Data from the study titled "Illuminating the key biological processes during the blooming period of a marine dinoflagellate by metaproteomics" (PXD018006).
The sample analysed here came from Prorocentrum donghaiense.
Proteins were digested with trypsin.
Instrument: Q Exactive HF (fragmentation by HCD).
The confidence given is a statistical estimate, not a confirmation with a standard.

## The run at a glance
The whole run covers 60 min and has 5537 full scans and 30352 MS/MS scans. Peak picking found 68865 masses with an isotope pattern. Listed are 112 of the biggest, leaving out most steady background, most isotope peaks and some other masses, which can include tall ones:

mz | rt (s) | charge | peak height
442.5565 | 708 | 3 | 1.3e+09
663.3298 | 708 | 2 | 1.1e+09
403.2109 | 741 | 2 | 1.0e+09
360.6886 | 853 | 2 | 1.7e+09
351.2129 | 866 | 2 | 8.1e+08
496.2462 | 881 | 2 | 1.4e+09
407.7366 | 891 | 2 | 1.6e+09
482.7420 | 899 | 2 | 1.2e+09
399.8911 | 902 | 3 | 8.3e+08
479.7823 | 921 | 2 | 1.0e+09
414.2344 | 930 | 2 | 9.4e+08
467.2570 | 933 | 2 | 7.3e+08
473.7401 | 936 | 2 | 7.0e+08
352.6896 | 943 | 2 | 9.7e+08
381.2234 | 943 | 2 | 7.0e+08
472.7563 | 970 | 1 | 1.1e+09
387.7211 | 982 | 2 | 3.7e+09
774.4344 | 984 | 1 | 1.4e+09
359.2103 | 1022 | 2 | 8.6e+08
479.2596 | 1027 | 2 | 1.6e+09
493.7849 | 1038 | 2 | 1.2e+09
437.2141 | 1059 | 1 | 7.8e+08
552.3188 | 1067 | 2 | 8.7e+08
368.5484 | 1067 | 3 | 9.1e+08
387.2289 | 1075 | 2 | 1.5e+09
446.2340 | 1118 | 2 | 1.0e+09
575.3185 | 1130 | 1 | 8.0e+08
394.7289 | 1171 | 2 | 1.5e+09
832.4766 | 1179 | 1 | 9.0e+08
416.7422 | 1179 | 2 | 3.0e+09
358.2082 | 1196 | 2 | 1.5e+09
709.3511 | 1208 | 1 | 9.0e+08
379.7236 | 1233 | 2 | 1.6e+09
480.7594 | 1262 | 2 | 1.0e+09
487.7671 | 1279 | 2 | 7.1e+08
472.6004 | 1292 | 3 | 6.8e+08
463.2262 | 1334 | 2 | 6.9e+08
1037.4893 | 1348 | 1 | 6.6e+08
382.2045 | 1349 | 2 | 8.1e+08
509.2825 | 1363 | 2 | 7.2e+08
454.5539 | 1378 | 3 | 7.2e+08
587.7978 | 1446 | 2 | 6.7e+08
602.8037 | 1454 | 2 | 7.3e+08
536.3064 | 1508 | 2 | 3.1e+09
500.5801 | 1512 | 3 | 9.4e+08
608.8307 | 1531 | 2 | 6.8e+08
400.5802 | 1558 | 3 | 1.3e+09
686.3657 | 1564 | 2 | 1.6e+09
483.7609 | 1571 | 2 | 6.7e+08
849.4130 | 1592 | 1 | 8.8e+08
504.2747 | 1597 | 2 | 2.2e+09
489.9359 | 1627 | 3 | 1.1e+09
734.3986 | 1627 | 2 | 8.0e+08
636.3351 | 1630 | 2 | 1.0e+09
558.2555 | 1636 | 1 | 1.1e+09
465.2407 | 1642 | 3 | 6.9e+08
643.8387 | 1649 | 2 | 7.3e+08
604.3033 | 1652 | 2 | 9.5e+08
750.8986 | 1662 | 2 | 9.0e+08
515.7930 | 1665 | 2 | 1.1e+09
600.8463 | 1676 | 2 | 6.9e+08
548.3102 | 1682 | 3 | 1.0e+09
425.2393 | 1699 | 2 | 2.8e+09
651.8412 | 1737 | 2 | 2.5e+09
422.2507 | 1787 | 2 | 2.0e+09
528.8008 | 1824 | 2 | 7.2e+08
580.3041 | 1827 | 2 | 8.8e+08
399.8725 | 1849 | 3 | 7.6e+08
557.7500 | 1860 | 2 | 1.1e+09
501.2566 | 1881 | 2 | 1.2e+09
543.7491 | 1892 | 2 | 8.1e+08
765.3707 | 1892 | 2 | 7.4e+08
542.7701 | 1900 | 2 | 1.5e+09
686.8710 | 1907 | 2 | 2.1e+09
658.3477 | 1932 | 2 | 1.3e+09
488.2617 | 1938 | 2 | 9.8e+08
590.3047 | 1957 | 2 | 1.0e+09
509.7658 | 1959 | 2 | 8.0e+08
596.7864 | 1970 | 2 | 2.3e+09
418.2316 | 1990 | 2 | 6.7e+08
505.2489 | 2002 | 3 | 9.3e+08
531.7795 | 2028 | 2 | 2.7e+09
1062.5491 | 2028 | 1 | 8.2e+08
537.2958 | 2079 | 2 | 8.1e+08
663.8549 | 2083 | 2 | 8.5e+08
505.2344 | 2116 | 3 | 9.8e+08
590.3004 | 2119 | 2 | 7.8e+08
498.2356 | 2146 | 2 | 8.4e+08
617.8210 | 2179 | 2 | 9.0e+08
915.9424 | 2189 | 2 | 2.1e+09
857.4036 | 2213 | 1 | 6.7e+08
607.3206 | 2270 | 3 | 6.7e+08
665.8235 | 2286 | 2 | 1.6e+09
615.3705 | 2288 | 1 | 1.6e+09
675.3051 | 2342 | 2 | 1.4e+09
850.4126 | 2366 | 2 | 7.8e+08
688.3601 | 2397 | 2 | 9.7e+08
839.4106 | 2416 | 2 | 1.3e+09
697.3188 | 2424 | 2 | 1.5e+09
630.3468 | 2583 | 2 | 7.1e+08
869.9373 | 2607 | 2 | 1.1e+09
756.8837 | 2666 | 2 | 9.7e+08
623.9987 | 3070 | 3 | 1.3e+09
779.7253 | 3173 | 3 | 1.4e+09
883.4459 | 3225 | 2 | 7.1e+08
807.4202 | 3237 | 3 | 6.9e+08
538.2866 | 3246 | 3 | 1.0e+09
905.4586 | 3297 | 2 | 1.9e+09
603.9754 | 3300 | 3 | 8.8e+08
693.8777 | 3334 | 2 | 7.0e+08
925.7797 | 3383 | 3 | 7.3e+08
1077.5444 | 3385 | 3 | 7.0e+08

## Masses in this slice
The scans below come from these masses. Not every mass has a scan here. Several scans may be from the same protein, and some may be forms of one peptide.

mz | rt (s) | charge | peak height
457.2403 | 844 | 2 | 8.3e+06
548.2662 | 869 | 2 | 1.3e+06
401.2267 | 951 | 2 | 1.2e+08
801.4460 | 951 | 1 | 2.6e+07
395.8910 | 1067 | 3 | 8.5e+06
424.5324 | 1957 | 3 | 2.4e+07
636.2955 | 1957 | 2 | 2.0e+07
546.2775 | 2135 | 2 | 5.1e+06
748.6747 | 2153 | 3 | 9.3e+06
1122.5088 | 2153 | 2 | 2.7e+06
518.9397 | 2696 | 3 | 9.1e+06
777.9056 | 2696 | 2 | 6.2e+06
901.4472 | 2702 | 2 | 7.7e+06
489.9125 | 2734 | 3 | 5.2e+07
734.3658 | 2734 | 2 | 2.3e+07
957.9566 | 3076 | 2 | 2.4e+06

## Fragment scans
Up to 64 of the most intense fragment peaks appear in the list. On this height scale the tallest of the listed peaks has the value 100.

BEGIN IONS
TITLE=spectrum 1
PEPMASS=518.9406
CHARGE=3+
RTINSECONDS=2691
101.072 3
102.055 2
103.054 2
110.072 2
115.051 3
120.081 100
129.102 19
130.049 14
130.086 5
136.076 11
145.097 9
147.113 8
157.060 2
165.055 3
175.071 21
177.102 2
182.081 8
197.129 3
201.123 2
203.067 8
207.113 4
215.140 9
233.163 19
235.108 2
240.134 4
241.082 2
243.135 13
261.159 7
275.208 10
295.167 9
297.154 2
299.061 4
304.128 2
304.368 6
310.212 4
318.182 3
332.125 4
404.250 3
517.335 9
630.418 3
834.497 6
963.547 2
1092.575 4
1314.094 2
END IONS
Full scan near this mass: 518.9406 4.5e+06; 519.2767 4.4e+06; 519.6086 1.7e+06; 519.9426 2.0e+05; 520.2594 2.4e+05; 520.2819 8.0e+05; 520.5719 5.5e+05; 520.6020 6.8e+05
Peaks accounted for: 147.113 (y(1)) | 275.208 (y(2)) | 404.250 (y(3)) | 517.335 (y(4)) | 630.418 (y(5)) | 834.497 (y(7)) | 963.547 (y(8)) | 1092.575 (y(9)) | 203.067 (b(2)) | 129.102 (y(1)-H2O) | 130.086 (y(1)-NH3) | 332.125 (b(3)-H2O) | 175.071 (a(2)) | 207.113 (int. SF-CO) | 215.140 (int. LE-CO) | 233.163 (int. FL-CO) | 235.108 (int. SF) | 243.135 (int. LE) | 261.159 (int. FL) | 318.182 (int. GFI) | 102.055 (E immonium) | 120.081 (F immonium)
Possible identities:
1. DSFLEEGFILEKK [99%]
Protein: CCT-beta (PCOR1329_LOCUS18921, A0ABN9RBZ9, Prorocentrum cordatum)

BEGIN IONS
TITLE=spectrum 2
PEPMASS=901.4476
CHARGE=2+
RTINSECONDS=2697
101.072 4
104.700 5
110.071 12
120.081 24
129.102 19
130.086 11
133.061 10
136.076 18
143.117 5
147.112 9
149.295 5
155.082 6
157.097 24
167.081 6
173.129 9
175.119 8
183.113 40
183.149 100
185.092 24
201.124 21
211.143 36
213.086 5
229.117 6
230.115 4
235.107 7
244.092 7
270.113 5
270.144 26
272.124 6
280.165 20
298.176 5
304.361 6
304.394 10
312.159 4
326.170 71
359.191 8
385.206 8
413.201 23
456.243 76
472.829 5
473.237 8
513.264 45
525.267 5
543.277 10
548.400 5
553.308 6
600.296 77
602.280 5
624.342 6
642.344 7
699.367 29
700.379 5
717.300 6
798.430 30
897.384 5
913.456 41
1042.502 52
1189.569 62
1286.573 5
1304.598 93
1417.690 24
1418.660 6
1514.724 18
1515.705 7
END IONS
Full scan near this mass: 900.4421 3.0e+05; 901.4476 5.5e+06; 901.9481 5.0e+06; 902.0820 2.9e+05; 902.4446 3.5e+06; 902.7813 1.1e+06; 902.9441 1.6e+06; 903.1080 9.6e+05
Peaks accounted for: no ion series assigned
Possible identities: no reliable match

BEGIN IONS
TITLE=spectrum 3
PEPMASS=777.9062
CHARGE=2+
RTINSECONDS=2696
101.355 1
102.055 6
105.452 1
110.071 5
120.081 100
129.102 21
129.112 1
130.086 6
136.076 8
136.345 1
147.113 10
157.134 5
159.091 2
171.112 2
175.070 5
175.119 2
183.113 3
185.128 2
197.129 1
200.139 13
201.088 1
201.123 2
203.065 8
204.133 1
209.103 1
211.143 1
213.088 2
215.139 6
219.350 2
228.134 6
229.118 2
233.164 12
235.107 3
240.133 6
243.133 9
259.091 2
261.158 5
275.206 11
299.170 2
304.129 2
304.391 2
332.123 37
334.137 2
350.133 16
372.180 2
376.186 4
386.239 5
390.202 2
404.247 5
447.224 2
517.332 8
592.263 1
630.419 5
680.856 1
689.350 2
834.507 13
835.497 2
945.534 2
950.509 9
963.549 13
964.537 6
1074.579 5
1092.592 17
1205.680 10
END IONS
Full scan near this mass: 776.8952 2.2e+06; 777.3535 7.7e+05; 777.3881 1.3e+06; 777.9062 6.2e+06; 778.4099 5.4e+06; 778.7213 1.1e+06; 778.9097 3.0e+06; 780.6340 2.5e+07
The same neutral mass as scan 1, in a different charge state and at about the same time. The peaks in common include scan 1's y(1), y(2), y(3), y(4), y(5), y(7), y(8) and y(9).
Peaks accounted for: 147.113 (y(1)) | 275.206 (y(2)) | 404.247 (y(3)) | 517.332 (y(4)) | 630.419 (y(5)) | 834.507 (y(7)) | 963.549 (y(8)) | 1092.592 (y(9)) | 1205.680 (y(10)) | 203.065 (b(2)) | 350.133 (b(3)) | 592.263 (b(5)) | 129.102 (y(1)-H2O) | 130.086 (y(1)-NH3) | 386.239 (y(3)-H2O) | 945.534 (y(8)-H2O) | 1074.579 (y(9)-H2O) | 332.123 (b(3)-H2O) | 175.070 (a(2)) | 215.139 (int. LE-CO) | 233.164 (int. FL-CO) | 235.107 (int. SF) | 243.133 (int. LE) | 259.091 (int. EE) | 261.158 (int. FL) | 334.137 (int. EGF) | 390.202 (int. FLE) | 447.224 (int. EGFI) | 102.055 (E immonium) | 120.081 (F immonium)
Possible identities:
1. DSFLEEGFILEKK [99%]
Protein: CCT-beta (PCOR1329_LOCUS18921, A0ABN9RBZ9, Prorocentrum cordatum)

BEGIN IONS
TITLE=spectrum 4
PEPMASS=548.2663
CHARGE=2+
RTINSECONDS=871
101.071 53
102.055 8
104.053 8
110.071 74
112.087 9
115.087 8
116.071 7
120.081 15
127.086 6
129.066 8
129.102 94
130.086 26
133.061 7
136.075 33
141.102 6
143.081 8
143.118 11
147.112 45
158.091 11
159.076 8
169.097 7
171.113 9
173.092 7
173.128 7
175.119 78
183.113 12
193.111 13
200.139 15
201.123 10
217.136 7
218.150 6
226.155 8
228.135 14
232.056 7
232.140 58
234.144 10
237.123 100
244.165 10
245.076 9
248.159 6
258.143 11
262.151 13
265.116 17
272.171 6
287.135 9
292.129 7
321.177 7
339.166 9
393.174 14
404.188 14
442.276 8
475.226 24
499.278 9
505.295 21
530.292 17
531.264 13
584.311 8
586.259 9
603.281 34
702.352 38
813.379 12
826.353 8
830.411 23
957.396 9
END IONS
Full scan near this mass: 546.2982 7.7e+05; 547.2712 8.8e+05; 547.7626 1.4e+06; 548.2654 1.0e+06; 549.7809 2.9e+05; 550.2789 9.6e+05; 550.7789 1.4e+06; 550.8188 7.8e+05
Peaks accounted for: 175.119 (y(1)) | 232.140 (y(2)) | 404.188 (y(4)) | 475.226 (y(5)) | 603.281 (y(6)) | 702.352 (y(7)) | 830.411 (y(8)) | 265.116 (b(2)) | 393.174 (b(3)) | 158.091 (y(1)-NH3) | 586.259 (y(6)-NH3) | 813.379 (y(8)-NH3) | 237.123 (a(2)) | 101.071 (Q immonium) | 112.087 (R-NH3 immonium) | 136.075 (Y immonium)
Possible identities:
1. TYQVQAGDGR via the M+1 peak [99%]
Protein: Uncharacterized protein (PCOR1329_LOCUS36273, A0ABN9T779, Prorocentrum cordatum)

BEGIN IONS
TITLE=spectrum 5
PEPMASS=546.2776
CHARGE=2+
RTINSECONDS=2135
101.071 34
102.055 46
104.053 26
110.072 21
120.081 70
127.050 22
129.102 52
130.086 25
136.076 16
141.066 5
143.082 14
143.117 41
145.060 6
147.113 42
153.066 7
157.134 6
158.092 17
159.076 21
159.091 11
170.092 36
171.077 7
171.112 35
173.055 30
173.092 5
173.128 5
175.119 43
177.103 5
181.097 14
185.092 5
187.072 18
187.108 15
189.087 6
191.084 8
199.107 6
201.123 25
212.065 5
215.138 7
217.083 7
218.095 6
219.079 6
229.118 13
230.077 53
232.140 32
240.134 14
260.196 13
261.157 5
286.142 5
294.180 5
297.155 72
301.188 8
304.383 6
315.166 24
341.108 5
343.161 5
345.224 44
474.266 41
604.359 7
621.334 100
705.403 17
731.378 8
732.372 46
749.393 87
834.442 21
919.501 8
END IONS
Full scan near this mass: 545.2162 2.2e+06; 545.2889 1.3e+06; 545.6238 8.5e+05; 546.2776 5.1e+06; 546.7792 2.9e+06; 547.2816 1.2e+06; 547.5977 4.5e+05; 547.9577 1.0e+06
Peaks accounted for: 175.119 (y(1)) | 232.140 (y(2)) | 345.224 (y(3)) | 474.266 (y(4)) | 621.334 (y(5)) | 749.393 (y(6)) | 919.501 (y(8)) | 173.055 (b(2)) | 230.077 (b(3)) | 343.161 (b(4)) | 158.092 (y(1)-NH3) | 731.378 (y(6)-H2O) | 732.372 (y(6)-NH3) | 212.065 (b(3)-H2O) | 145.060 (a(2)) | 315.166 (a(4)) | 143.117 (int. GL-CO) | 171.112 (int. GL) | 286.142 (int. DGL) | 101.071 (Q immonium) | 102.055 (E immonium) | 120.081 (F immonium)
Possible identities:
1. GDGLQFELGR [99%]
Protein: holo-[acyl-carrier-protein] synthase (PCOR1329_LOCUS42541, A0ABN9TUQ4, Prorocentrum cordatum)

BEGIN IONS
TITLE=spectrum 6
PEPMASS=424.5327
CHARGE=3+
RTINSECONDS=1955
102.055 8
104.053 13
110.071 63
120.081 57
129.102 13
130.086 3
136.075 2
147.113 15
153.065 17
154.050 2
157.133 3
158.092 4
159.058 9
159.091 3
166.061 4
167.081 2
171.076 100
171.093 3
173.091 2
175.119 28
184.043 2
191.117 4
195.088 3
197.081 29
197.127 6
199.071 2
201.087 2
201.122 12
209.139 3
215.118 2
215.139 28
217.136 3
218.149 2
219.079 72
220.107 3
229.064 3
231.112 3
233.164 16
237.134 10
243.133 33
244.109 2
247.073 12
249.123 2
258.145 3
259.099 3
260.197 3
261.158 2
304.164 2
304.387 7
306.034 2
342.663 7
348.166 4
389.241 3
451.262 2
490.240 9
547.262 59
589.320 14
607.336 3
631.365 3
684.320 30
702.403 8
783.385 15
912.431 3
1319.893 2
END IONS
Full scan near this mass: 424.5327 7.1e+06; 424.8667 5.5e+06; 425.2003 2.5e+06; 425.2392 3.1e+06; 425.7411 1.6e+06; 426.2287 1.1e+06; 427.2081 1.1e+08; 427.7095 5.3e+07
Peaks accounted for: 175.119 (y(1)) | 304.164 (y(2)) | 490.240 (y(3)) | 547.262 (y(4)) | 684.320 (y(5)) | 342.663 (y(5) 2+) | 783.385 (y(6)) | 912.431 (y(7)) | 247.073 (b(2)) | 158.092 (y(1)-NH3) | 229.064 (b(2)-H2O) | 219.079 (a(2)) | 195.088 (int. HG) | 209.139 (int. VH-CO) | 215.139 (int. LE-CO) | 237.134 (int. VH) | 243.133 (int. LE) | 244.109 (int. GW) | 102.055 (E immonium) | 104.053 (M immonium) | 110.071 (H immonium) | 159.091 (W immonium)
Possible identities:
1. DMLEVHGWER [99%]
Protein: Uncharacterized protein (PCOR1329_LOCUS2586, A0ABN9PJZ1, Prorocentrum cordatum)

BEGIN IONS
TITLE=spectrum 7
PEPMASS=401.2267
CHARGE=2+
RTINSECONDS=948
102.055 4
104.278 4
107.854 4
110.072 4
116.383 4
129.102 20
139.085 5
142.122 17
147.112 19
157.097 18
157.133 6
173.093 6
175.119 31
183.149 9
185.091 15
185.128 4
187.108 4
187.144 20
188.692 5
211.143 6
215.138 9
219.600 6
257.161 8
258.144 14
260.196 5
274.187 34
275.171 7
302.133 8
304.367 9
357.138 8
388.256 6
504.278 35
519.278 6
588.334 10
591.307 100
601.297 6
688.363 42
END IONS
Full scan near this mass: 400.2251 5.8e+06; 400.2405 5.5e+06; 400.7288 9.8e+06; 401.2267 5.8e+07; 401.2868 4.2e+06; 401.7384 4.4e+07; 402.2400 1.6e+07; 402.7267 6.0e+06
Peaks accounted for: 175.119 (y(1)) | 274.187 (y(2)) | 504.278 (y(4)) | 591.307 (y(5)) | 688.363 (y(6)) | 211.143 (b(2)) | 257.161 (y(2)-NH3) | 183.149 (a(2)) | 157.097 (int. PS-CO) | 185.091 (int. PS) | 102.055 (E immonium)
Possible identities:
1. LPSTEVR [85%]
Protein: 50S ribosomal protein L2, chloroplastic (PCOR1329_LOCUS20141, A0ABN9REY6, Prorocentrum cordatum)

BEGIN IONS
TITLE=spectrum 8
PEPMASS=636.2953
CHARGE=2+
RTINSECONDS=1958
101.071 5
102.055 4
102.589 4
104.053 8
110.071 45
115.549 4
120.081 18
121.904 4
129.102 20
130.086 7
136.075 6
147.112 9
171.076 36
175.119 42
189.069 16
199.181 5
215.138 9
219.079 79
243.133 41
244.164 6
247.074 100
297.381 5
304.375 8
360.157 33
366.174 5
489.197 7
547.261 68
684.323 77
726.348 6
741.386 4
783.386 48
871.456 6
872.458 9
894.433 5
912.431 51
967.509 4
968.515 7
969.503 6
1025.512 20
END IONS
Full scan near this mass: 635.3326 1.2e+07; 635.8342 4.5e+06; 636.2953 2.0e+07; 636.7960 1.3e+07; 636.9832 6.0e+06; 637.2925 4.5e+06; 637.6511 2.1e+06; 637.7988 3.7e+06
The same neutral mass as scan 6, at another charge and at about the same time. Shared peaks include that scan's b(2), y(1), y(4), y(5), y(6) and y(7).
Peaks accounted for: 175.119 (y(1)) | 547.261 (y(4)) | 684.323 (y(5)) | 783.386 (y(6)) | 912.431 (y(7)) | 1025.512 (y(8)) | 247.074 (b(2)) | 360.157 (b(3)) | 489.197 (b(4)) | 219.079 (a(2)) | 215.138 (int. LE-CO) | 243.133 (int. LE) | 366.174 (int. EVH) | 102.055 (E immonium) | 104.053 (M immonium) | 110.071 (H immonium)
Possible identities:
1. DMLEVHGWER [99%]
Protein: Uncharacterized protein (PCOR1329_LOCUS2586, A0ABN9PJZ1, Prorocentrum cordatum)

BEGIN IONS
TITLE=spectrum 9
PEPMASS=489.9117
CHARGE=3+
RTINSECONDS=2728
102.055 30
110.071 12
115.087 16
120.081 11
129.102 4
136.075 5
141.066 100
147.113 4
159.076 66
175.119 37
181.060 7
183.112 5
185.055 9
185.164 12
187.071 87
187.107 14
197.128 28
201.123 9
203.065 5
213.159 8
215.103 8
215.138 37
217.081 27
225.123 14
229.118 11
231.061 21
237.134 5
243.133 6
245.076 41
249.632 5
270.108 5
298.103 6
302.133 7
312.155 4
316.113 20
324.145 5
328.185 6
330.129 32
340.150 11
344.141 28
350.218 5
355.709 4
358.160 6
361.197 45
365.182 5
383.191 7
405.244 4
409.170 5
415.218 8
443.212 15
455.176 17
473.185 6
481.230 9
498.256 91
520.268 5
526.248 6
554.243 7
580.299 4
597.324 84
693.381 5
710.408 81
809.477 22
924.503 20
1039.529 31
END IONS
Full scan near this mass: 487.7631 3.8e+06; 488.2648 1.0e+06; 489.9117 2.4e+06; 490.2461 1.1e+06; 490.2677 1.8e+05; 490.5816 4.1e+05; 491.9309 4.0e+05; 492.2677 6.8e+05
Peaks accounted for: 175.119 (y(1)) | 361.197 (y(2)) | 498.256 (y(3)) | 249.632 (y(3) 2+) | 597.324 (y(4)) | 710.408 (y(5)) | 355.709 (y(5) 2+) | 809.477 (y(6)) | 405.244 (y(6) 2+) | 924.503 (y(7)) | 1039.529 (y(8)) | 520.268 (y(8) 2+) | 187.071 (b(2)) | 316.113 (b(3)) | 481.230 (y(3)-NH3) | 580.299 (y(4)-NH3) | 693.381 (y(5)-NH3) | 298.103 (b(3)-H2O) | 159.076 (a(2)) | 185.164 (int. VL-CO) | 187.107 (int. DV-CO) | 201.123 (int. LD-CO) | 203.065 (int. DD-CO) | 213.159 (int. VL) | 215.103 (int. DV) | 215.138 (int. EL-CO) | 217.081 (int. DE-CO) | 225.123 (int. EL-H2O) | 229.118 (int. LD) | 231.061 (int. DD) | 237.134 (int. VH) | 243.133 (int. EL) | 245.076 (int. DE) | 324.145 (int. HW) | 328.185 (int. DVL) | 330.129 (int. DDV) | 340.150 (int. DEL-H2O) | 350.218 (int. LVH) | 358.160 (int. DEL) | 443.212 (int. LDDV) | 473.185 (int. DELD) | 102.055 (E immonium) | 110.071 (H immonium)
Possible identities:
1. ADELDDVLVHWR [99%]
Protein: Uncharacterized protein (PCOR1329_LOCUS67481, A0ABN9WHS9, Prorocentrum cordatum)

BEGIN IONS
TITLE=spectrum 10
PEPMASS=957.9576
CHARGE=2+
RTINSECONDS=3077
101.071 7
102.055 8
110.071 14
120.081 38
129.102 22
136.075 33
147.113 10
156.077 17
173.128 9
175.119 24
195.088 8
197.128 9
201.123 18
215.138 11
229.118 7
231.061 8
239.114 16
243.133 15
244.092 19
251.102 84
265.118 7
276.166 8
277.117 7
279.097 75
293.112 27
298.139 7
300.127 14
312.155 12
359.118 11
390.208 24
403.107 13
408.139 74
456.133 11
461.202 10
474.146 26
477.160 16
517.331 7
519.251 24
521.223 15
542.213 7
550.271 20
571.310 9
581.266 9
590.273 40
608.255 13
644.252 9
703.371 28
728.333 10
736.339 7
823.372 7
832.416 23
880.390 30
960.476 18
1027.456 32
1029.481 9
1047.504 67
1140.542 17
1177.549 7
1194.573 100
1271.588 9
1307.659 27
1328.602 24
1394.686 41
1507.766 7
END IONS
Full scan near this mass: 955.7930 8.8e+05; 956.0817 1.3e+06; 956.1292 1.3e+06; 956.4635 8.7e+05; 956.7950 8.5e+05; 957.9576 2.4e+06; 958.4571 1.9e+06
Peaks accounted for: 175.119 (y(1)) | 276.166 (y(2)) | 390.208 (y(3)) | 519.251 (y(4)) | 703.371 (y(6)) | 832.416 (y(7)) | 960.476 (y(8)) | 1047.504 (y(9)) | 1194.573 (y(10)) | 1307.659 (y(11)) | 1394.686 (y(12)) | 1507.766 (y(13)) | 279.097 (b(2)) | 408.139 (b(3)) | 521.223 (b(4)) | 608.255 (b(5)) | 1177.549 (y(10)-NH3) | 251.102 (a(2)) | 173.128 (int. LS-CO) | 201.123 (int. LS) | 215.138 (int. EL-CO) | 243.133 (int. EL) | 244.092 (int. EN) | 265.118 (int. YE-CO) | 293.112 (int. YE) | 101.071 (Q immonium) | 102.055 (E immonium) | 120.081 (F immonium) | 136.075 (Y immonium)
Possible identities:
1. DYELSIFSQEIAENTR [99%]
Protein: Flavodoxin-like domain-containing protein (PCOR1329_LOCUS46028, A0ABN9U9E5, Prorocentrum cordatum)

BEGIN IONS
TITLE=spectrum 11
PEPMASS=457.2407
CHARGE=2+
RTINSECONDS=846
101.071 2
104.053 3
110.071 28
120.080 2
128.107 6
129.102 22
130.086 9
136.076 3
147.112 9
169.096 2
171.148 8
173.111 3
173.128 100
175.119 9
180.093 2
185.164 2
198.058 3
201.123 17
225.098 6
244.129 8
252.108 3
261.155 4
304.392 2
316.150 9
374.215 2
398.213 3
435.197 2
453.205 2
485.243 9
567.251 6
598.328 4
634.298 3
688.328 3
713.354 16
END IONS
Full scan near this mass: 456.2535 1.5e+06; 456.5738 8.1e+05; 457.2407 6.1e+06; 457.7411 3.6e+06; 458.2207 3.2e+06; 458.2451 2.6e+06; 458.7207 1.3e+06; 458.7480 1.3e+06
Peaks accounted for: 147.112 (y(1)) | 261.155 (y(2)) | 398.213 (y(3)) | 485.243 (y(4)) | 598.328 (y(5)) | 713.354 (y(6)) | 201.123 (b(2)) | 316.150 (b(3)) | 129.102 (y(1)-H2O) | 130.086 (y(1)-NH3) | 244.129 (y(2)-NH3) | 173.128 (a(2)) | 225.098 (int. SH) | 252.108 (int. HN) | 453.205 (int. DLSH) | 110.071 (H immonium)
Possible identities:
1. SLDLSHNK [95%]
Protein: Uncharacterized protein (PCOR1329_LOCUS52726, A0ABN9UYK5, Prorocentrum cordatum)

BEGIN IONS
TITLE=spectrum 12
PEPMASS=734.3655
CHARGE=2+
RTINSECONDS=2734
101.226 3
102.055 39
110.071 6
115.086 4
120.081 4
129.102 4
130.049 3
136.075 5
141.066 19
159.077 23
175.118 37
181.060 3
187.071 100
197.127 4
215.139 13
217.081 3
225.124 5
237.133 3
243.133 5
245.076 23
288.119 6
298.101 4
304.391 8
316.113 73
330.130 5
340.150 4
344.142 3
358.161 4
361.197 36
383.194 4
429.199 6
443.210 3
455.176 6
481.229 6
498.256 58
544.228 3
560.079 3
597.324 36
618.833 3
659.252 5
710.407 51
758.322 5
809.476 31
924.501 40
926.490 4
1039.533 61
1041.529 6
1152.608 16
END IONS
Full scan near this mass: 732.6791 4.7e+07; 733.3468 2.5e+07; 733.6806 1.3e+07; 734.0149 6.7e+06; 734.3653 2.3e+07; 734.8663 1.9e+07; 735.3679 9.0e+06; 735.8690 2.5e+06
Same neutral mass as scan 9, in a different charge state and at about the same time. Recurring here: that scan's y(1), y(2), y(3), y(4), y(5), y(6), y(7) and y(8).
Peaks accounted for: 175.118 (y(1)) | 361.197 (y(2)) | 498.256 (y(3)) | 597.324 (y(4)) | 710.407 (y(5)) | 809.476 (y(6)) | 924.501 (y(7)) | 1039.533 (y(8)) | 1152.608 (y(9)) | 187.071 (b(2)) | 316.113 (b(3)) | 429.199 (b(4)) | 544.228 (b(5)) | 659.252 (b(6)) | 758.322 (b(7)) | 481.229 (y(3)-NH3) | 298.101 (b(3)-H2O) | 159.077 (a(2)) | 288.119 (a(3)) | 215.139 (int. EL-CO) | 217.081 (int. DE-CO) | 225.124 (int. EL-H2O) | 237.133 (int. VH) | 243.133 (int. EL) | 245.076 (int. DE) | 330.130 (int. DDV) | 340.150 (int. DEL-H2O) | 344.142 (int. LDD) | 358.161 (int. DEL) | 443.210 (int. LDDV) | 102.055 (E immonium) | 110.071 (H immonium)
Possible identities:
1. ADELDDVLVHWR [99%]
Protein: Uncharacterized protein (PCOR1329_LOCUS67481, A0ABN9WHS9, Prorocentrum cordatum)

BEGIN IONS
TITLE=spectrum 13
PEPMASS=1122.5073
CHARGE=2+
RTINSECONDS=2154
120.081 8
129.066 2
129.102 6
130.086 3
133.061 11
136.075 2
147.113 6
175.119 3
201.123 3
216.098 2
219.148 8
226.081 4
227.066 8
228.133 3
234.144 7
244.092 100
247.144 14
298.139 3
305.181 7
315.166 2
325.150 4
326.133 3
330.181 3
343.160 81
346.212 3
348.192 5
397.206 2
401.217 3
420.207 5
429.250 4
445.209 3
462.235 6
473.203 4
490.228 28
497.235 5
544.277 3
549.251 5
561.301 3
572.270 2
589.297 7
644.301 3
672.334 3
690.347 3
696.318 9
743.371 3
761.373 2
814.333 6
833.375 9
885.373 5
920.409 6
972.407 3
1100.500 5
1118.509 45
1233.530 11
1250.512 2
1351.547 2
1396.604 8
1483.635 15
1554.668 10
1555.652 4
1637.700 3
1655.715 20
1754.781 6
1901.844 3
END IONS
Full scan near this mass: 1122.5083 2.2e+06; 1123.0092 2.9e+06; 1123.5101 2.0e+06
Peaks accounted for: 147.113 (y(1)) | 234.144 (y(2)) | 305.181 (y(3)) | 420.207 (y(4)) | 549.251 (y(5)) | 696.318 (y(6)) | 833.375 (y(7)) | 920.409 (y(8)) | 1118.509 (y(10)) | 1233.530 (y(11)) | 1396.604 (y(12)) | 1483.635 (y(13)) | 1554.668 (y(14)) | 1655.715 (y(15)) | 1754.781 (y(16)) | 1901.844 (y(17)) | 244.092 (b(2)) | 343.160 (b(3)) | 490.228 (b(4)) | 589.297 (b(5)) | 690.347 (b(6)) | 129.102 (y(1)-H2O) | 130.086 (y(1)-NH3) | 1100.500 (y(10)-H2O) | 1637.700 (y(15)-H2O) | 226.081 (b(2)-H2O) | 227.066 (b(2)-NH3) | 325.150 (b(3)-H2O) | 326.133 (b(3)-NH3) | 473.203 (b(4)-NH3) | 572.270 (b(5)-NH3) | 672.334 (b(6)-H2O) | 743.371 (b(7)-H2O) | 216.098 (a(2)) | 315.166 (a(3)) | 462.235 (a(4)) | 561.301 (a(5)) | 201.123 (int. VT) | 219.148 (int. VF-CO) | 228.133 (int. QV) | 247.144 (int. VF) | 330.181 (int. FVT-H2O) | 346.212 (int. VFV) | 348.192 (int. FVT) | 120.081 (F immonium) | 136.075 (Y immonium)
Possible identities:
1. DQVFVTASYDPTSHFEDASK [99%]
Protein: Rab GDP dissociation inhibitor (PCOR1329_LOCUS76964, A0ABN9XLT7, Prorocentrum cordatum)

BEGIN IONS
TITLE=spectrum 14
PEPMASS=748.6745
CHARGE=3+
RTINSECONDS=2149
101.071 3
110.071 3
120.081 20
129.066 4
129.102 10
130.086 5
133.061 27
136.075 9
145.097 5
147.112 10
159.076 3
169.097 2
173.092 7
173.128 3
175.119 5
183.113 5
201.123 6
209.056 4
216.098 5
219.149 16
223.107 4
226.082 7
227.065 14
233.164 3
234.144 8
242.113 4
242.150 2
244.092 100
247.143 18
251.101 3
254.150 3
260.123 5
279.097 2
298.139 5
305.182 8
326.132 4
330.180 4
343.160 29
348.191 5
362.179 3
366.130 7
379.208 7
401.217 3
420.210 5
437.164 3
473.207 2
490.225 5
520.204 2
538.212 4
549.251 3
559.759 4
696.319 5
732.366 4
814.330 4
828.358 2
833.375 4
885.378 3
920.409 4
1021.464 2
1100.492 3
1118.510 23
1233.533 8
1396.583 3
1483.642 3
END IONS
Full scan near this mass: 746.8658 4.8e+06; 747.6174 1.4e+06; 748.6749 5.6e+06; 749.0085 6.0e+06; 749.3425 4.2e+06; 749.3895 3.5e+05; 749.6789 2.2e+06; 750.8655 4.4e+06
The same neutral mass as scan 13, at another charge and at about the same time. The peaks in common include scan 13's y(5), y(6), y(7), y(8), y(10), y(11), y(12) and y(13).
Peaks accounted for: 147.112 (y(1)) | 234.144 (y(2)) | 305.182 (y(3)) | 420.210 (y(4)) | 549.251 (y(5)) | 696.319 (y(6)) | 833.375 (y(7)) | 920.409 (y(8)) | 1021.464 (y(9)) | 1118.510 (y(10)) | 559.759 (y(10) 2+) | 1233.533 (y(11)) | 1396.583 (y(12)) | 1483.642 (y(13)) | 828.358 (y(15) 2+) | 244.092 (b(2)) | 343.160 (b(3)) | 490.225 (b(4)) | 129.102 (y(1)-H2O) | 130.086 (y(1)-NH3) | 1100.492 (y(10)-H2O) | 226.082 (b(2)-H2O) | 227.065 (b(2)-NH3) | 326.132 (b(3)-NH3) | 473.207 (b(4)-NH3) | 216.098 (a(2)) | 145.097 (int. TA-CO) | 159.076 (int. AS) | 173.092 (int. TA) | 173.128 (int. VT-CO) | 183.113 (int. VT-H2O) | 201.123 (int. VT) | 219.149 (int. VF-CO) | 223.107 (int. SY-CO) | 242.113 (int. TAS-H2O) | 247.143 (int. VF) | 251.101 (int. SY) | 260.123 (int. TAS) | 279.097 (int. YD) | 330.180 (int. FVT-H2O) | 348.191 (int. FVT) | 366.130 (int. SYD) | 437.164 (int. ASYD) | 101.071 (Q immonium) | 110.071 (H immonium) | 120.081 (F immonium) | 136.075 (Y immonium)
Possible identities:
1. DQVFVTASYDPTSHFEDASK [99%]
Protein: Rab GDP dissociation inhibitor (PCOR1329_LOCUS76964, A0ABN9XLT7, Prorocentrum cordatum)

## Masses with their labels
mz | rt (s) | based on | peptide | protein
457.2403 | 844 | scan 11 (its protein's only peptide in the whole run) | SLDLSHNK | Uncharacterized protein (A0ABN9UYK5) (rests on one peptide)
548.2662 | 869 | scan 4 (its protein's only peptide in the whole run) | TYQVQAGDGR via the M+1 peak | Uncharacterized protein (A0ABN9T779) (rests on one peptide)
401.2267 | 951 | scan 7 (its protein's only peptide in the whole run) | LPSTEVR | 50S ribosomal protein L2, chloroplastic (A0ABN9REY6) (rests on one peptide)
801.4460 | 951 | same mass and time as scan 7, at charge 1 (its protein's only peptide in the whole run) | LPSTEVR | 50S ribosomal protein L2, chloroplastic (A0ABN9REY6) (rests on one peptide)
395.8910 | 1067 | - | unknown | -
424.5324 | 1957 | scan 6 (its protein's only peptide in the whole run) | DMLEVHGWER | Uncharacterized protein (A0ABN9PJZ1) (rests on one peptide)
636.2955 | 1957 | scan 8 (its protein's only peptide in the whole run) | DMLEVHGWER | Uncharacterized protein (A0ABN9PJZ1) (rests on one peptide)
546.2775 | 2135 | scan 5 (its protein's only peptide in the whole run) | GDGLQFELGR | holo-[acyl-carrier-protein] synthase (A0ABN9TUQ4) (rests on one peptide)
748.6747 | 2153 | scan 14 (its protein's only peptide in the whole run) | DQVFVTASYDPTSHFEDASK | Rab GDP dissociation inhibitor (A0ABN9XLT7) (rests on one peptide)
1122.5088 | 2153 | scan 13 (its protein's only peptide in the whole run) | DQVFVTASYDPTSHFEDASK | Rab GDP dissociation inhibitor (A0ABN9XLT7) (rests on one peptide)
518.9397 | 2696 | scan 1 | DSFLEEGFILEKK | CCT-beta (A0ABN9RBZ9)
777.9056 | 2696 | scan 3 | DSFLEEGFILEKK | CCT-beta (A0ABN9RBZ9)
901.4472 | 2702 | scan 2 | unknown | -
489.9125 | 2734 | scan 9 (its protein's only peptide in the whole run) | ADELDDVLVHWR | Uncharacterized protein (A0ABN9WHS9) (rests on one peptide)
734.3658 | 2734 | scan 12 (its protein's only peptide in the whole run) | ADELDDVLVHWR | Uncharacterized protein (A0ABN9WHS9) (rests on one peptide)
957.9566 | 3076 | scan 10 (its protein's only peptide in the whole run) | DYELSIFSQEIAENTR | Flavodoxin-like domain-containing protein (A0ABN9U9E5) (rests on one peptide)